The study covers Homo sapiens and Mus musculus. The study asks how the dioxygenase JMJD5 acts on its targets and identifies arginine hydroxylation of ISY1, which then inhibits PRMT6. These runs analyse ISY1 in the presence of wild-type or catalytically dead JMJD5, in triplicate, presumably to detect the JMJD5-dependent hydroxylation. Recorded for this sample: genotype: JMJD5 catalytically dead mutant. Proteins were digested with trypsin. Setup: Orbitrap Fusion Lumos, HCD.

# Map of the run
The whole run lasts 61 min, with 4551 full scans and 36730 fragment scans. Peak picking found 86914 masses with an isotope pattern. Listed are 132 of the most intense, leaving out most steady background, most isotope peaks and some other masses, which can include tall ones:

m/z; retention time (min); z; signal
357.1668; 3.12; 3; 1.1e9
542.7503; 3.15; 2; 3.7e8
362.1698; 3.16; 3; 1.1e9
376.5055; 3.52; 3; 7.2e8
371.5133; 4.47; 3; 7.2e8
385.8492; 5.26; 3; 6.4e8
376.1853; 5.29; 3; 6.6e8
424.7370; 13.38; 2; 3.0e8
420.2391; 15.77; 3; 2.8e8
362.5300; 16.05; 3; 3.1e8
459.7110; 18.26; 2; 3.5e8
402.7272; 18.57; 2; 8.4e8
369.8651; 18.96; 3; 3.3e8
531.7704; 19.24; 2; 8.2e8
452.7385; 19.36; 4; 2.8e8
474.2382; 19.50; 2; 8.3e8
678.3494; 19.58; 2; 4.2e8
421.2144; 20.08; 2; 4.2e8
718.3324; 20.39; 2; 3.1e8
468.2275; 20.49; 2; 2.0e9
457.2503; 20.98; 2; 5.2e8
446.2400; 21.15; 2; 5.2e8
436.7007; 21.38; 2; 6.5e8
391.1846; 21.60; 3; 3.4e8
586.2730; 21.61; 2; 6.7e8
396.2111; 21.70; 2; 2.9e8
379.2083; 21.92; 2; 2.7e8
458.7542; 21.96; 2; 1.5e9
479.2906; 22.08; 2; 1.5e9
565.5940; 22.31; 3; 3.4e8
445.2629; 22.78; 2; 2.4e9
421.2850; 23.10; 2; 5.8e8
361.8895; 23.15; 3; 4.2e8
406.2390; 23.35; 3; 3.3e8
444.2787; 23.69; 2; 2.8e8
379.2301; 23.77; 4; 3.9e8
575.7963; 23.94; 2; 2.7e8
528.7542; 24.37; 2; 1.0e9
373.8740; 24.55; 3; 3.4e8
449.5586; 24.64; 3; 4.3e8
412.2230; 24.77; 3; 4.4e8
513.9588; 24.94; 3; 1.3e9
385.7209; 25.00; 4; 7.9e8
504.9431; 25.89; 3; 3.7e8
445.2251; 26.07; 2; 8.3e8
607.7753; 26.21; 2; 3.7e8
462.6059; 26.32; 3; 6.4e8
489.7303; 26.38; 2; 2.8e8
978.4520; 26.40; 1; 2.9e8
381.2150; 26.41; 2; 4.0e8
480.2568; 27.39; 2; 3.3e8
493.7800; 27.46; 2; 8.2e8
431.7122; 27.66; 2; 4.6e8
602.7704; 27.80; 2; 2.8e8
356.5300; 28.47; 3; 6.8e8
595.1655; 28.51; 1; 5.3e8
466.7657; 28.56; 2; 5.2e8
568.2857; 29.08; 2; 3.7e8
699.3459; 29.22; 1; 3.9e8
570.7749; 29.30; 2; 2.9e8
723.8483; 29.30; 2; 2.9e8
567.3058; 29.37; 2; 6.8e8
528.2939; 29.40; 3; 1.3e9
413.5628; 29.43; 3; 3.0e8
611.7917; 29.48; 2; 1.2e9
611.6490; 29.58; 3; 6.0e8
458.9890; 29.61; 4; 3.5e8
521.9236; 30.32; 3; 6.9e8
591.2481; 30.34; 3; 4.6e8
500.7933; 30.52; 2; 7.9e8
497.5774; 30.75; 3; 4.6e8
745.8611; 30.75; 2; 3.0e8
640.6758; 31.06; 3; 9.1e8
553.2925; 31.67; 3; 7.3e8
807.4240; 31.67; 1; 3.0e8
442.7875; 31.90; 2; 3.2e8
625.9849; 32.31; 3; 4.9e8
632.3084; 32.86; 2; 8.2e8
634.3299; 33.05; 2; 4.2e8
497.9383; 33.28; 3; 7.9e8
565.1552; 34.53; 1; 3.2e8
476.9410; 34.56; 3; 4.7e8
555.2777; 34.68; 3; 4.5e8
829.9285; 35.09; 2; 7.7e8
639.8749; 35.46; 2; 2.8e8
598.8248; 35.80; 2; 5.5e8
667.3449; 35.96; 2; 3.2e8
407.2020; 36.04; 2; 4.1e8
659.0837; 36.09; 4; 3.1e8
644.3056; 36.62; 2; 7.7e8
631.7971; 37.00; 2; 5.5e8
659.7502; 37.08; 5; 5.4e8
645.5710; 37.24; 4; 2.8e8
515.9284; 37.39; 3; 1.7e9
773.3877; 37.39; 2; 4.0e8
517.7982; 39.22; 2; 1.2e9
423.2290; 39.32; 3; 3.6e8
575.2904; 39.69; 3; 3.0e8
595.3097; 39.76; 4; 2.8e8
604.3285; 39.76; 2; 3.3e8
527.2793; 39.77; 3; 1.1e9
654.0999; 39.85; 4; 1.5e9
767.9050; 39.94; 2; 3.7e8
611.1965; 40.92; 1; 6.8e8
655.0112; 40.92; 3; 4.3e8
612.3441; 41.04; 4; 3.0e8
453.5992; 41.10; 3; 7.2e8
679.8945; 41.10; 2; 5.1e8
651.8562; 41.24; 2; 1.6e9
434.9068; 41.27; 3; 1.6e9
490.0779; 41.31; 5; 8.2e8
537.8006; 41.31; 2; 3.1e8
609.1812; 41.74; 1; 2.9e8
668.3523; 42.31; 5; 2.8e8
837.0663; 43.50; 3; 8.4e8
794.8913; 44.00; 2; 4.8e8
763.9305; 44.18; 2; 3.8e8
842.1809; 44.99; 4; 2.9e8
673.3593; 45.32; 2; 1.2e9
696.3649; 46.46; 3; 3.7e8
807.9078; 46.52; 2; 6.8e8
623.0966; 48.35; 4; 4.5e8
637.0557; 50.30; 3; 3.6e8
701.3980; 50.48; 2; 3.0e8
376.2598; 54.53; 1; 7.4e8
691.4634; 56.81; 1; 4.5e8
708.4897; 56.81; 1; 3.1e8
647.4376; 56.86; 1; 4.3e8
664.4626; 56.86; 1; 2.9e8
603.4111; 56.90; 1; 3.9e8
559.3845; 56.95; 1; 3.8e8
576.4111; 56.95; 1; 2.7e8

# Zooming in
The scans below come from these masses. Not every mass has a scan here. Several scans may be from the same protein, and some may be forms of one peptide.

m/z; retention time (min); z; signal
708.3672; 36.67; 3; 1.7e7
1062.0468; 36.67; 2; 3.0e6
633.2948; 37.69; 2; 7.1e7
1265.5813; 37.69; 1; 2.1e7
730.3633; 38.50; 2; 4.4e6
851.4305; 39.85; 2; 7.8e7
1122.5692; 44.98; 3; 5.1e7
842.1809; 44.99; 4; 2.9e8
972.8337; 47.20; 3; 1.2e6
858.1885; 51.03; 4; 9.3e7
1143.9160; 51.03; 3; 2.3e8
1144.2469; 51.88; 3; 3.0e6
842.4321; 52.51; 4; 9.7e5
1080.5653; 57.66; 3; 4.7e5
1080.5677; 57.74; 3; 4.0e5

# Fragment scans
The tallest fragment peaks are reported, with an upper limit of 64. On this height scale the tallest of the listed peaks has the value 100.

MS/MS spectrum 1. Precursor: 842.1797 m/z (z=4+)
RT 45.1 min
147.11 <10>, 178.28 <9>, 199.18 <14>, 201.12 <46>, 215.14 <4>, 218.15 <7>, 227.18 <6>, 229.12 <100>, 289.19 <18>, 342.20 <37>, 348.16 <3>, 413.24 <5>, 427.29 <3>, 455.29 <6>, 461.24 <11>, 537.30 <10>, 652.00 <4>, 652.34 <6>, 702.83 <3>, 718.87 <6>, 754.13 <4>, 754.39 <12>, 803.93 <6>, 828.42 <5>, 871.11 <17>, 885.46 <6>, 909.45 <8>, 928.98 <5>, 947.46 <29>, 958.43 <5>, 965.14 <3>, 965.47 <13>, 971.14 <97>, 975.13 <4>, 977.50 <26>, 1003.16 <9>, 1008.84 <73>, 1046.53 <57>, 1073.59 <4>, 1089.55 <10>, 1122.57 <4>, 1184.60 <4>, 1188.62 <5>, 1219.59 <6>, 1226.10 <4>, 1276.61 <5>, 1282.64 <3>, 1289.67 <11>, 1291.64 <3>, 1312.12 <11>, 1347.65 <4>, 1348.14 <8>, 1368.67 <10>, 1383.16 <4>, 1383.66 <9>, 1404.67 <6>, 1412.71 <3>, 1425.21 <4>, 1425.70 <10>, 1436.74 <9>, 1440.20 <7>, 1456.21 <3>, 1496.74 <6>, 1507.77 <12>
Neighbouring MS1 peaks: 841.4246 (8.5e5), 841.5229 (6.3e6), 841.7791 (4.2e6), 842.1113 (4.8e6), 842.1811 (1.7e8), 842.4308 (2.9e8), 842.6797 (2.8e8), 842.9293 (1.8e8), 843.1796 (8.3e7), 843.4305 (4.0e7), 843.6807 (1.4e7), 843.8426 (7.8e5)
Match: VEIIANDQGNRTTPSYVAFTDTERLIGDAAK [0.99]
Labelled peaks: 147.11: y1 | 199.18: int(II-CO) | 201.12: a2 | 218.15: y2 | 227.18: int(II) | 229.12: b2 | 289.19: y3 | 342.20: b3 | 348.16: int(PSY) | 427.29: a4 | 455.29: b4 | 461.24: y5 | 537.30: y10(2+) | 652.00: y18(3+) | 652.34: y18(3+) iso1 | 718.87: y13(2+) | 754.39: y14(2+) | 803.93: y15(2+) | 828.42: y23(3+) | 871.11: y24(3+) | 885.46: y16(2+) | 909.45: y25(3+) | 928.98: y17(2+) | 947.46: y26(3+) | 971.14: y27(3+) | 977.50: y18(2+) | 1008.84: y28(3+) | 1046.53: y29(3+) | 1073.59: y10 | 1089.55: b20(2+) | 1122.57: precursor(3+) | 1188.62: y11 | 1289.67: y12 | 1412.71: b13 | 1436.74: y13 | 1456.21: y27(2+) | 1507.77: y14

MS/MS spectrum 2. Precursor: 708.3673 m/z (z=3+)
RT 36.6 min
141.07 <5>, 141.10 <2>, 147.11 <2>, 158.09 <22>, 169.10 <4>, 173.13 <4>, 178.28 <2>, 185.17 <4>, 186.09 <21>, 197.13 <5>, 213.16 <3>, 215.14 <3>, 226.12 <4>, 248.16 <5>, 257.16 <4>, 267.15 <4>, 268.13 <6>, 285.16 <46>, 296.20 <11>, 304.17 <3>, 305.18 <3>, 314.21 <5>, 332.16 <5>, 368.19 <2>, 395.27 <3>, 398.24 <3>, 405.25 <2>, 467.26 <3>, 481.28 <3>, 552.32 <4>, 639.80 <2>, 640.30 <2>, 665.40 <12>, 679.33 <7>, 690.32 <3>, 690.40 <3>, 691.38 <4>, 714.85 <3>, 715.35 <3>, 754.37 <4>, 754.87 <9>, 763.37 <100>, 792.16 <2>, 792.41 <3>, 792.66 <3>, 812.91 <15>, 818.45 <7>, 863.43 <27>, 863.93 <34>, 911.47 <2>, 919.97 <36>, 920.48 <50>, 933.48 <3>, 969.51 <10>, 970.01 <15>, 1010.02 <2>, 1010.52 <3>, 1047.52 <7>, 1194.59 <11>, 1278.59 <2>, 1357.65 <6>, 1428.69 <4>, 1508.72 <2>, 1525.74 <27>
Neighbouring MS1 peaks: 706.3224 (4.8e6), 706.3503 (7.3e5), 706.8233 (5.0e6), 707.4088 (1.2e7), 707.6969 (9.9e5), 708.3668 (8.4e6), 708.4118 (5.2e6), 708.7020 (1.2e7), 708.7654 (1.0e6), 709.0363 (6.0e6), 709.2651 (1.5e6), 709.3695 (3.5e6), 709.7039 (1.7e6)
Match: NAVITVPAYFNDSQRQATK [0.99]
Labelled peaks: 141.10: int(PA-CO) | 147.11: y1 | 158.09: a2 | 169.10: int(PA) | 185.17: int(VI-CO) | 186.09: b2 | 197.13: int(VP) | 213.16: int(VI) | 215.14: int(IT) | 248.16: y2 | 257.16: a3 | 267.15: b3-H2O | 268.13: b3-NH3 | 285.16: b3 | 296.20: int(VIT-H2O) | 314.21: int(VIT) | 332.16: int(PAY) | 398.24: b4 | 481.28: b5-H2O | 679.33: y11(2+) | 714.85: y12(2+) | 715.35: y12(2+) iso1 | 754.37: y13-H2O(2+) | 754.87: y13-NH3(2+) | 763.37: y13(2+) | 812.91: y14(2+) | 818.45: y7 | 863.43: y15(2+) | 863.93: y15(2+) iso1 | 911.47: y16-NH3(2+) | 919.97: y16(2+) | 920.48: y16(2+) iso1 | 933.48: y8 | 969.51: y17(2+) | 970.01: y17(2+) iso1 | 1047.52: y9 | 1194.59: y10 | 1357.65: y11 | 1428.69: y12 | 1508.72: y13-NH3 | 1525.74: y13

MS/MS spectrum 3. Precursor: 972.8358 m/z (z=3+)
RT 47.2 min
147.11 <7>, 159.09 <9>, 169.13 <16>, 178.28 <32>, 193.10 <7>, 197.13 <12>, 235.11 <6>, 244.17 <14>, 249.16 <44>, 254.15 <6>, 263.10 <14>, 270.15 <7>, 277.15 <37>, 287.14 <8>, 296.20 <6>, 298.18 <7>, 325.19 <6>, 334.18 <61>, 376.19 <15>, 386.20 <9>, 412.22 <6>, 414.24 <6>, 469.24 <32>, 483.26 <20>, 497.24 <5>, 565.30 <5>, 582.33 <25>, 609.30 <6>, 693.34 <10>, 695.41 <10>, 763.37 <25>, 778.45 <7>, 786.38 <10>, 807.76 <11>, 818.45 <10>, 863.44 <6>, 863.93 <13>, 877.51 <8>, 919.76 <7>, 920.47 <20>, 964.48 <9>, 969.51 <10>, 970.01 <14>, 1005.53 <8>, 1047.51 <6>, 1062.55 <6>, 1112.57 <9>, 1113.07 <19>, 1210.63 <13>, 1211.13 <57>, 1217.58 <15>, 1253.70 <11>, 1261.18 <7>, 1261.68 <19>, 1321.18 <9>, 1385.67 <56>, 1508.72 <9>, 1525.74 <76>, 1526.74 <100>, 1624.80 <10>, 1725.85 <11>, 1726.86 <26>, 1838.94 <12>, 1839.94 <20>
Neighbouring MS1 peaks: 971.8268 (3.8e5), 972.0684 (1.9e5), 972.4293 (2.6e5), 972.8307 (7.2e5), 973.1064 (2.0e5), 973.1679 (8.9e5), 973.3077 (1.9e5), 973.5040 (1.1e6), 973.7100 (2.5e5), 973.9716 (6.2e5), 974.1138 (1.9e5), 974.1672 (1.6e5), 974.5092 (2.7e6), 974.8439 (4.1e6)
Against scan 2, the neutral mass is about 793.41 Da heavier. The peaks in common include that scan's y1, y7, y9, y13, y13(2+), y15(2+) and y17(2+).
Match: YLGYPVTNAVITVPAYFNDSQRQATK [0.90]
Labelled peaks: 147.11: y1 | 249.16: a2 | 277.15: b2 | 287.14: int(TNA) | 298.18: int(PVT) | 334.18: b3 | 386.20: int(VTNA) | 412.22: int(PVTN) | 469.24: a4 | 483.26: int(PVTNA) | 497.24: b4 | 582.33: int(PVTNAV) | 763.37: y13(2+) | 818.45: y7 | 863.44: y15(2+) | 969.51: y17(2+) | 970.01: y17(2+) iso1 | 1047.51: y9 | 1112.57: y20(2+) | 1113.07: y20(2+) iso1 | 1210.63: y22(2+) | 1508.72: y13-NH3 | 1525.74: y13 | 1526.74: y13 iso1 | 1624.80: y14 | 1725.85: y15 | 1838.94: y16 | 1839.94: y16 iso1

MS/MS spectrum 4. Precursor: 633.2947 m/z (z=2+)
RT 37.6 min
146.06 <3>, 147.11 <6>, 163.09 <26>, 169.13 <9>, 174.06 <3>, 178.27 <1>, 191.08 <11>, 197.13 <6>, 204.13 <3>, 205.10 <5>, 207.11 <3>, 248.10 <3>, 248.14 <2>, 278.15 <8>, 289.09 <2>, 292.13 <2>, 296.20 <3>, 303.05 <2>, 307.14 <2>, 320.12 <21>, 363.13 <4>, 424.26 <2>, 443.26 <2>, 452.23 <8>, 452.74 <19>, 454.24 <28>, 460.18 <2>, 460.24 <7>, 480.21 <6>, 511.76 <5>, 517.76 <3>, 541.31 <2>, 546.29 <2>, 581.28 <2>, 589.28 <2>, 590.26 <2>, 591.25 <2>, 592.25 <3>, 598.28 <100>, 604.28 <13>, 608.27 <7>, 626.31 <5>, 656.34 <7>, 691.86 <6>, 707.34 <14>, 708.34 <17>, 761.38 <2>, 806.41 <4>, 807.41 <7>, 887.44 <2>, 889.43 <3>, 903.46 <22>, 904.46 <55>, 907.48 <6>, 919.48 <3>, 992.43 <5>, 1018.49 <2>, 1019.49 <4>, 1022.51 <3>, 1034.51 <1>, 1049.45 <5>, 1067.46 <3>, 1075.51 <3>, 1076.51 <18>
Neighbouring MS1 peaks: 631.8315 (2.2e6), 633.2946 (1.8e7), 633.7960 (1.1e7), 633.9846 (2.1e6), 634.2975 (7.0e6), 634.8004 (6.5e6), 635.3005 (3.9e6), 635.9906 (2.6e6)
Match: [Carbamyl]-FGDPVVQSDMK [0.90]
Labelled peaks: 147.11: y1 | 163.09: a1 | 191.08: b1 | 248.10: b2 | 278.15: y2 | 296.20: int(PVV) | 363.13: b3 | 424.26: int(PVVQ) | 452.23: y8(2+) | 460.18: b4 | 480.21: y4 | 590.26: y5-H2O | 608.27: y5 | 626.31: int(PVVQSD) | 707.34: y6 | 806.41: y7 | 903.46: y8 | 1018.49: y9 | 1075.51: y10

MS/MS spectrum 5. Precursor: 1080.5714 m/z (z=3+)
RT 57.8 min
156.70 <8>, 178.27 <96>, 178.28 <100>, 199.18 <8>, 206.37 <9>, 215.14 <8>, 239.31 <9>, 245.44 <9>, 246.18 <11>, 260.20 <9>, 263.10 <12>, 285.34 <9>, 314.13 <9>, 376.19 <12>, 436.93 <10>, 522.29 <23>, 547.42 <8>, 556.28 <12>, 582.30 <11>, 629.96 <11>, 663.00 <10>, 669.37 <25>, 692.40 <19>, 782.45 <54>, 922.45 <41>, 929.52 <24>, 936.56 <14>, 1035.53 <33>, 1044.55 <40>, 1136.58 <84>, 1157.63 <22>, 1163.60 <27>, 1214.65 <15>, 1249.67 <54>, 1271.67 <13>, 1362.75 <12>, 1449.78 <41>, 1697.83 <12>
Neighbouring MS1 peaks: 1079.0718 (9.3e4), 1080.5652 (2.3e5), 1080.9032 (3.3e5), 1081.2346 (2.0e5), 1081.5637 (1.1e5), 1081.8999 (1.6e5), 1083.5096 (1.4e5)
Match: GERNVLIFDLGGGTFDVSILTIDDGIFEVK [0.99]
Labelled peaks: 215.14: int(LT) | 246.18: y2 | 263.10: int(FD) | 376.19: int(IFD) | 522.29: y4 | 556.28: b5 | 669.37: b6 | 692.40: y6 | 782.45: b7 | 922.45: y8 | 929.52: b8 | 1035.53: y9 | 1044.55: b9 | 1136.58: y10 | 1157.63: b10 | 1214.65: b11 | 1249.67: y11 | 1271.67: b12 | 1362.75: y12 | 1449.78: y13

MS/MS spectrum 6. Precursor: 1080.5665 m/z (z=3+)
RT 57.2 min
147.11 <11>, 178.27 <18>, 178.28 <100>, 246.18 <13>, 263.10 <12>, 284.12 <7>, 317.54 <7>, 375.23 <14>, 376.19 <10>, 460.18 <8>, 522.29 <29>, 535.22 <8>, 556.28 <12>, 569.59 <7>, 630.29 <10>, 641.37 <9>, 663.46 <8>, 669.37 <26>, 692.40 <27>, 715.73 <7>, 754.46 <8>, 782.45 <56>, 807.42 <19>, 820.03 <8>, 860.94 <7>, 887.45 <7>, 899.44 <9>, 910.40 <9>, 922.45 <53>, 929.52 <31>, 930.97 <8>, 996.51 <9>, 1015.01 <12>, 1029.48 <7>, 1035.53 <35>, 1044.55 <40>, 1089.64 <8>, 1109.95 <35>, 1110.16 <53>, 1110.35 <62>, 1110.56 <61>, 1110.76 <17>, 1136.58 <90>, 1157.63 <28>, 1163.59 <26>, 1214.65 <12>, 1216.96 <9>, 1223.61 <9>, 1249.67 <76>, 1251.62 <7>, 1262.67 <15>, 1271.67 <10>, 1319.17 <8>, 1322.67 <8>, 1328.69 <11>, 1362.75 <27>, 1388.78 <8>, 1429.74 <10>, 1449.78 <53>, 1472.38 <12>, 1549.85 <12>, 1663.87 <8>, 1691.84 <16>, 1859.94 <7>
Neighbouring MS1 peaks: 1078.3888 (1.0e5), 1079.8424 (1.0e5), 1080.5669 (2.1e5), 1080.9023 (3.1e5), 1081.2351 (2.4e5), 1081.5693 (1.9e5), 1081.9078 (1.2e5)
Same precursor as scan 5. Shared peaks include scan 5's y4, y6, y8, y9, y10, y11, y12 and y13.
Match: GERNVLIFDLGGGTFDVSILTIDDGIFEVK [0.99]
Labelled peaks: 147.11: y1 | 246.18: y2 | 263.10: int(FD) | 375.23: y3 | 376.19: int(IFD) | 522.29: y4 | 556.28: b5 | 641.37: a6 | 669.37: b6 | 692.40: y6 | 754.46: a7 | 782.45: b7 | 807.42: y7 | 887.45: b17-NH3(2+) | 922.45: y8 | 929.52: b8 | 1035.53: y9 | 1044.55: b9 | 1136.58: y10 | 1157.63: b10 | 1214.65: b11 | 1249.67: y11 | 1271.67: b12 | 1328.69: b13 | 1362.75: y12 | 1429.74: b14 | 1449.78: y13 | 1663.87: y15 | 1691.84: b16 | 1859.94: b18-H2O

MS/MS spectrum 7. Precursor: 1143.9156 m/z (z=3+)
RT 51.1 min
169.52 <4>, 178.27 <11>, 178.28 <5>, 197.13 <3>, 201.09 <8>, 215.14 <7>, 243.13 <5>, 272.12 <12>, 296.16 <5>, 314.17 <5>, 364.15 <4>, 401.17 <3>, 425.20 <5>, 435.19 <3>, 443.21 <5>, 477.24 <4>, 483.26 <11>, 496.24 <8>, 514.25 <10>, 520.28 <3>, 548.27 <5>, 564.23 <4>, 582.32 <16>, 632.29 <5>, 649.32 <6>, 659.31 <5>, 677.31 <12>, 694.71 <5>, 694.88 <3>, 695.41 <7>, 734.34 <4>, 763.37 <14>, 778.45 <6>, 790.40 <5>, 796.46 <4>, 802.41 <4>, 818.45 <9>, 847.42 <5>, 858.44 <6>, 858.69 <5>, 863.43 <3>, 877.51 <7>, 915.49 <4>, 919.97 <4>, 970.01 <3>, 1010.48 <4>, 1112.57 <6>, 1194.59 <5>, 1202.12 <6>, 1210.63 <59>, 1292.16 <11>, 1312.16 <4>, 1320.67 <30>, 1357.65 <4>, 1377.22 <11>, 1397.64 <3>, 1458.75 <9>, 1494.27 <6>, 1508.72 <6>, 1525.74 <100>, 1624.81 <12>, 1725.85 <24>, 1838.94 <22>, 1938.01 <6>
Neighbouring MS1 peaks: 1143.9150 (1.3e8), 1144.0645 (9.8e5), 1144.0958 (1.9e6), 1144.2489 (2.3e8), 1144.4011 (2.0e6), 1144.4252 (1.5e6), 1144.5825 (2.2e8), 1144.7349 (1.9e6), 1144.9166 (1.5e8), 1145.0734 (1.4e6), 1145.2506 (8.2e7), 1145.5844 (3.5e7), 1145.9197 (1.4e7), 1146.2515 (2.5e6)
Compared with scan 3, the neutral mass is about 513.24 Da heavier. Recurring here: that scan's y13, y13(2+), y14, y15, y15(2+), y16, y20(2+) and y22(2+). Moved by the same mass: scan 3's b2 to 790.40 (b7 here), b3 to 847.42 (b8 here), b4 to 1010.48 (b9 here).
Match: EIAEAYLGYPVTNAVITVPAYFNDSQRQATK [0.99]
Labelled peaks: 197.13: int(PV) | 201.09: int(AE) | 215.14: a2 | 243.13: b2 | 272.12: int(AEA) | 296.16: b3-H2O | 314.17: b3 | 364.15: int(EAY) | 425.20: b4-H2O | 435.19: int(AEAY) | 443.21: b4 | 477.24: int(EAYL) | 483.26: int(PVTNA) | 496.24: b5-H2O | 514.25: b5 | 582.32: int(PVTNAV) | 649.32: a6 | 659.31: b6-H2O | 677.31: b6 | 763.37: y13(2+) | 790.40: b7 | 818.45: y7 | 847.42: b8 | 863.43: y15(2+) | 919.97: y16(2+) | 1010.48: b9 | 1112.57: y20(2+) | 1194.59: y10 | 1202.12: y22-NH3(2+) | 1210.63: y22(2+) | 1292.16: y23(2+) | 1312.16: y24-NH3(2+) | 1320.67: y24(2+) | 1357.65: y11 | 1377.22: y25(2+) | 1458.75: y26(2+) | 1494.27: y27(2+) | 1508.72: y13-NH3 | 1525.74: y13 | 1624.81: y14 | 1725.85: y15 | 1838.94: y16 | 1938.01: y17

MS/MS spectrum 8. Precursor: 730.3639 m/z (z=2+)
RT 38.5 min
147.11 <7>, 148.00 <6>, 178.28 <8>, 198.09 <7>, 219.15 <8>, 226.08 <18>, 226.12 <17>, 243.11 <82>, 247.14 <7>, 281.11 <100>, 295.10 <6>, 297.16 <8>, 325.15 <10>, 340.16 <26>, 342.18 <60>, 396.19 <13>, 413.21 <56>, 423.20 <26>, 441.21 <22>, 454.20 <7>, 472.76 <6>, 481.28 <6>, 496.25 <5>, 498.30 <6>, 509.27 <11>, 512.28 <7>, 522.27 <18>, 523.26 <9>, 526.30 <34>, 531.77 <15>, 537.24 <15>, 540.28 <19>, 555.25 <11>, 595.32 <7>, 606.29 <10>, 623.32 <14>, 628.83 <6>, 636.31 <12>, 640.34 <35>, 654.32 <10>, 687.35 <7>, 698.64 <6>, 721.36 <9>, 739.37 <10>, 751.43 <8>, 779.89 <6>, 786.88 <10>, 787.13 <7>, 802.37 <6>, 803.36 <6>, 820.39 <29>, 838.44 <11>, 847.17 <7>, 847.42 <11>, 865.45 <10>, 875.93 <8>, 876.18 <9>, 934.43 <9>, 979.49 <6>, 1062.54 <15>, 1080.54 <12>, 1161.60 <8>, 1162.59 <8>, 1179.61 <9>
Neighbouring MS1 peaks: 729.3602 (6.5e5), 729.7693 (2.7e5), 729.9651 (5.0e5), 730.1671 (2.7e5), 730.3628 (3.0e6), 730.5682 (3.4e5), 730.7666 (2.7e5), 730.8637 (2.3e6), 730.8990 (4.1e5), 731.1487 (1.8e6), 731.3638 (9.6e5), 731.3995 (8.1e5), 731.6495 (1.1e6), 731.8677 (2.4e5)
Match: NQVALNPQNTVFD [0.99]
Labelled peaks: 219.15: int(VF-CO) | 226.08: b2-NH3 | 226.12: int(PQ) | 243.11: b2 | 247.14: int(VF) | 281.11: y2 | 325.15: b3-NH3 | 340.16: int(NPQ) | 342.18: b3 | 396.19: b4-NH3 | 413.21: b4 | 441.21: int(PQNT) | 454.20: int(NPQN) | 498.30: a5 | 509.27: b5-NH3 | 526.30: b5 | 540.28: int(PQNTV) | 623.32: b6-NH3 | 640.34: b6 | 687.35: int(PQNTVF) | 721.36: precursor-H2O(2+) | 802.37: y7-H2O | 803.36: y7-NH3 | 820.39: y7 | 865.45: b8 | 934.43: y8 | 979.49: b9 | 1062.54: b10-H2O | 1080.54: b10 | 1161.60: b11-H2O | 1162.59: b11-NH3 | 1179.61: b11

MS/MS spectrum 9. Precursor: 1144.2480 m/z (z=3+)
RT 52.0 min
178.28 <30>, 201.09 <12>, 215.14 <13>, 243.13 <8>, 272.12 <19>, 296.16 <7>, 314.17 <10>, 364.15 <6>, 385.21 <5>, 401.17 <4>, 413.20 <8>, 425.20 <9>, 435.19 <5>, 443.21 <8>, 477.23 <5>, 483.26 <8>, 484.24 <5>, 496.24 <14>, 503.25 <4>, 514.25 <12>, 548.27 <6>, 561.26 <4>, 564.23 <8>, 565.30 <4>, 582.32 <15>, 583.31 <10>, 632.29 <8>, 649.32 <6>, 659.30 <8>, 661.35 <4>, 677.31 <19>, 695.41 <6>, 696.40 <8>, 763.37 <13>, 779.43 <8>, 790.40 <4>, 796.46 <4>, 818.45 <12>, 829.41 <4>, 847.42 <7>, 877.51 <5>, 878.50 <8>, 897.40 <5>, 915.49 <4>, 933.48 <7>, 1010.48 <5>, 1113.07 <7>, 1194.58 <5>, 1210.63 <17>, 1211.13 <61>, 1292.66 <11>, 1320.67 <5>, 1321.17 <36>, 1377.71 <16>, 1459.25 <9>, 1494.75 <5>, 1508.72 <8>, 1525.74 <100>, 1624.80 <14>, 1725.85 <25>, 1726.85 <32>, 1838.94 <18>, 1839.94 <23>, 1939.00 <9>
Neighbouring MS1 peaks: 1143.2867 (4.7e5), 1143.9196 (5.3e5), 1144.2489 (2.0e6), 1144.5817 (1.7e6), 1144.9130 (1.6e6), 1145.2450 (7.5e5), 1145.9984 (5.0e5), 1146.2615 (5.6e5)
Against scan 7, the neutral mass is about 1.00 Da heavier. The peaks in common include scan 7's b9, y7, y10, y13, y13(2+), y14, y15 and y16. Moved by the same mass, divided by the ion's charge: that scan's y20(2+) to 1113.07, y22(2+) to 1211.13, y23(2+) to 1292.66, y24(2+) to 1321.17, y25(2+) to 1377.71.
Match: EIAEAYLGYPVTN[Deamidated]AVITVPAYFNDSQRQATK [0.85]
Labelled peaks: 201.09: int(AE) | 215.14: a2 | 243.13: b2 | 272.12: int(AEA) | 296.16: b3-H2O | 314.17: b3 | 364.15: int(EAY) | 385.21: int(IAEA) | 413.20: int(PVTN[Deamidated]) | 425.20: b4-H2O | 435.19: int(AEAY) | 443.21: b4 | 477.23: int(EAYL) | 484.24: int(PVTN[Deamidated]A) | 496.24: b5-H2O | 514.25: b5 | 583.31: int(PVTN[Deamidated]AV) | 649.32: a6 | 659.30: b6-H2O | 677.31: b6 | 763.37: y13(2+) | 790.40: b7 | 818.45: y7 | 829.41: b8-H2O | 847.42: b8 | 933.48: y8 | 1010.48: b9 | 1113.07: y20(2+) | 1194.58: y10 | 1211.13: y22(2+) | 1292.66: y23(2+) | 1321.17: y24(2+) | 1377.71: y25(2+) | 1459.25: y26(2+) | 1494.75: y27(2+) | 1508.72: y13-NH3 | 1525.74: y13 | 1624.80: y14 | 1725.85: y15 | 1726.85: y15 iso1 | 1838.94: y16 | 1839.94: y16 iso1

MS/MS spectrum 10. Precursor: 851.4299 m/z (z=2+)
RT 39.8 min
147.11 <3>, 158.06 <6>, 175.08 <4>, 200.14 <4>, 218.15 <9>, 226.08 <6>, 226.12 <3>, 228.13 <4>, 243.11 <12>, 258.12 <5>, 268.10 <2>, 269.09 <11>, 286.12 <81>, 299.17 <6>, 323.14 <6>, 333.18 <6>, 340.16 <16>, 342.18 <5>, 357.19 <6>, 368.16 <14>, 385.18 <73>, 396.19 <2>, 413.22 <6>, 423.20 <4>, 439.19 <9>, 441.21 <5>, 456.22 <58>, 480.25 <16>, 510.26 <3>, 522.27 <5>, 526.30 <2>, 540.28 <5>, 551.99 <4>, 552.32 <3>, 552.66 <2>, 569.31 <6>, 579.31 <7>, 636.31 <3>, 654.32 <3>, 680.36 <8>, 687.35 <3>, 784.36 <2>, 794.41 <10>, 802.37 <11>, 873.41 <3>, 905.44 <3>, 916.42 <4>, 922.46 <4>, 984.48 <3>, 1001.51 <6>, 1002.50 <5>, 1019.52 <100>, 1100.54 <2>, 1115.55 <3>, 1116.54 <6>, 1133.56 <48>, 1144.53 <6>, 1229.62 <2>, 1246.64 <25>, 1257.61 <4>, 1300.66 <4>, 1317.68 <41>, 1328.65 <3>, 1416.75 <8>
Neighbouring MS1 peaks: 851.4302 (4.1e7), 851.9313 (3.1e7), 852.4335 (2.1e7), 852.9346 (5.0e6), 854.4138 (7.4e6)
Match: [Carbamyl]-NQVALNPQNTVFDAK [0.90]
Labelled peaks: 147.11: y1 | 158.06: b1 | 200.14: y2-H2O | 218.15: y2 | 226.12: int(PQ) | 228.13: int(QV) | 243.11: int(QN) | 258.12: a2 | 268.10: b2-H2O | 269.09: b2-NH3 | 286.12: b2 | 299.17: int(QVA) | 333.18: y3 | 340.16: int(NPQ) | 357.19: a3 | 368.16: b3-NH3 | 385.18: b3 | 439.19: b4-NH3 | 441.21: int(PQNT) | 456.22: b4 | 480.25: y4 | 510.26: y9(2+) | 540.28: int(PQNTV) | 569.31: b5 | 579.31: y5 | 680.36: y6 | 687.35: int(PQNTVF) | 794.41: y7 | 905.44: y8-NH3 | 922.46: y8 | 1001.51: y9-H2O | 1002.50: y9-NH3 | 1019.52: y9 | 1115.55: y10-H2O | 1116.54: y10-NH3 | 1133.56: y10 | 1229.62: y11-NH3 | 1246.64: y11 | 1300.66: y12-NH3 | 1317.68: y12 | 1416.75: y13

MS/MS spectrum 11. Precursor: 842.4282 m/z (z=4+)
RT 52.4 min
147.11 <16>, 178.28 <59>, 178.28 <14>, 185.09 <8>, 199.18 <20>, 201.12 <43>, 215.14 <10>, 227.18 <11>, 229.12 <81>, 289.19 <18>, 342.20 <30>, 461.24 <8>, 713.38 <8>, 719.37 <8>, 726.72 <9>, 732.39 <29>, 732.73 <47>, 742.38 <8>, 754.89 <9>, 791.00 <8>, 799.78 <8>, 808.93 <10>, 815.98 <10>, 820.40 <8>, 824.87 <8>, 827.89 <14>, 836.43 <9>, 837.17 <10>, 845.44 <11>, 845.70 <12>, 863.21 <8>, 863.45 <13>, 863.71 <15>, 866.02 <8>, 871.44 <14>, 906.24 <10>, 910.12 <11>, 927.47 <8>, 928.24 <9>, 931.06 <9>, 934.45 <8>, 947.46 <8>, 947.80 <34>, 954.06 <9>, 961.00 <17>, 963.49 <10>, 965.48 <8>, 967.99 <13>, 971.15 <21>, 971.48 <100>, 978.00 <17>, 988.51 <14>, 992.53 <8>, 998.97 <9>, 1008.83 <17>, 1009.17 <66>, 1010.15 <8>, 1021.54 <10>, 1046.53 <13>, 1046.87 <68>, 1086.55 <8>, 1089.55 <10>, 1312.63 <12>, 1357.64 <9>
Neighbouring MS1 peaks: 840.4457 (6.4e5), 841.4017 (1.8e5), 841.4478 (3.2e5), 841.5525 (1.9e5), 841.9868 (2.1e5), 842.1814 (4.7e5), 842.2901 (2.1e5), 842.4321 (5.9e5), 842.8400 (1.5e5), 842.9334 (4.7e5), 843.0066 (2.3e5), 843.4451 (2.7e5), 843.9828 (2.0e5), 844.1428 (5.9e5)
Match: unassigned

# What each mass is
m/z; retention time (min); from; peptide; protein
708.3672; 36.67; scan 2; NAVITVPAYFNDSQRQATK; HSPA1A (or a close relative)
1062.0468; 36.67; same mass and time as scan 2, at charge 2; NAVITVPAYFNDSQRQATK; HSPA1A (or a close relative)
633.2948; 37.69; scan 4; [Carbamyl]-FGDPVVQSDMK; HSPA1A
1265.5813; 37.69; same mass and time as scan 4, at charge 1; [Carbamyl]-FGDPVVQSDMK; HSPA1A
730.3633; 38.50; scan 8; NQVALNPQNTVFD; HSPA1A (or a close relative)
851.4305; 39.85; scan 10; [Carbamyl]-NQVALNPQNTVFDAK; HSPA1A (or a close relative)
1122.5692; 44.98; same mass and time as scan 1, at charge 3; VEIIANDQGNRTTPSYVAFTDTERLIGDAAK; HSPA1A (or a close relative)
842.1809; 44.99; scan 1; VEIIANDQGNRTTPSYVAFTDTERLIGDAAK; HSPA1A (or a close relative)
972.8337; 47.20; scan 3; YLGYPVTNAVITVPAYFNDSQRQATK; HSPA1A
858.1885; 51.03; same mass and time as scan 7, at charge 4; EIAEAYLGYPVTNAVITVPAYFNDSQRQATK; HSPA1A
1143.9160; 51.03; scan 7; EIAEAYLGYPVTNAVITVPAYFNDSQRQATK; HSPA1A
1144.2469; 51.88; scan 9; EIAEAYLGYPVTN[Deamidated]AVITVPAYFNDSQRQATK; HSPA1A
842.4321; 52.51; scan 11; unknown; -
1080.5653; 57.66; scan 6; GERNVLIFDLGGGTFDVSILTIDDGIFEVK; HSPA1A (or a close relative)
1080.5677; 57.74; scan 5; GERNVLIFDLGGGTFDVSILTIDDGIFEVK; HSPA1A (or a close relative)

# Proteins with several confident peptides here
- Scans 1, 2, 3, 4, 5, 6, 7, 8, 9 and 10: 8 peptides of Heat shock 70 kDa protein 1A (HSPA1A, P0DMV8). These scans cover residues 26-71, 78-88, 129-159 and 191-220 of its 641 residues. 5 of the peptides could also come from a close relative.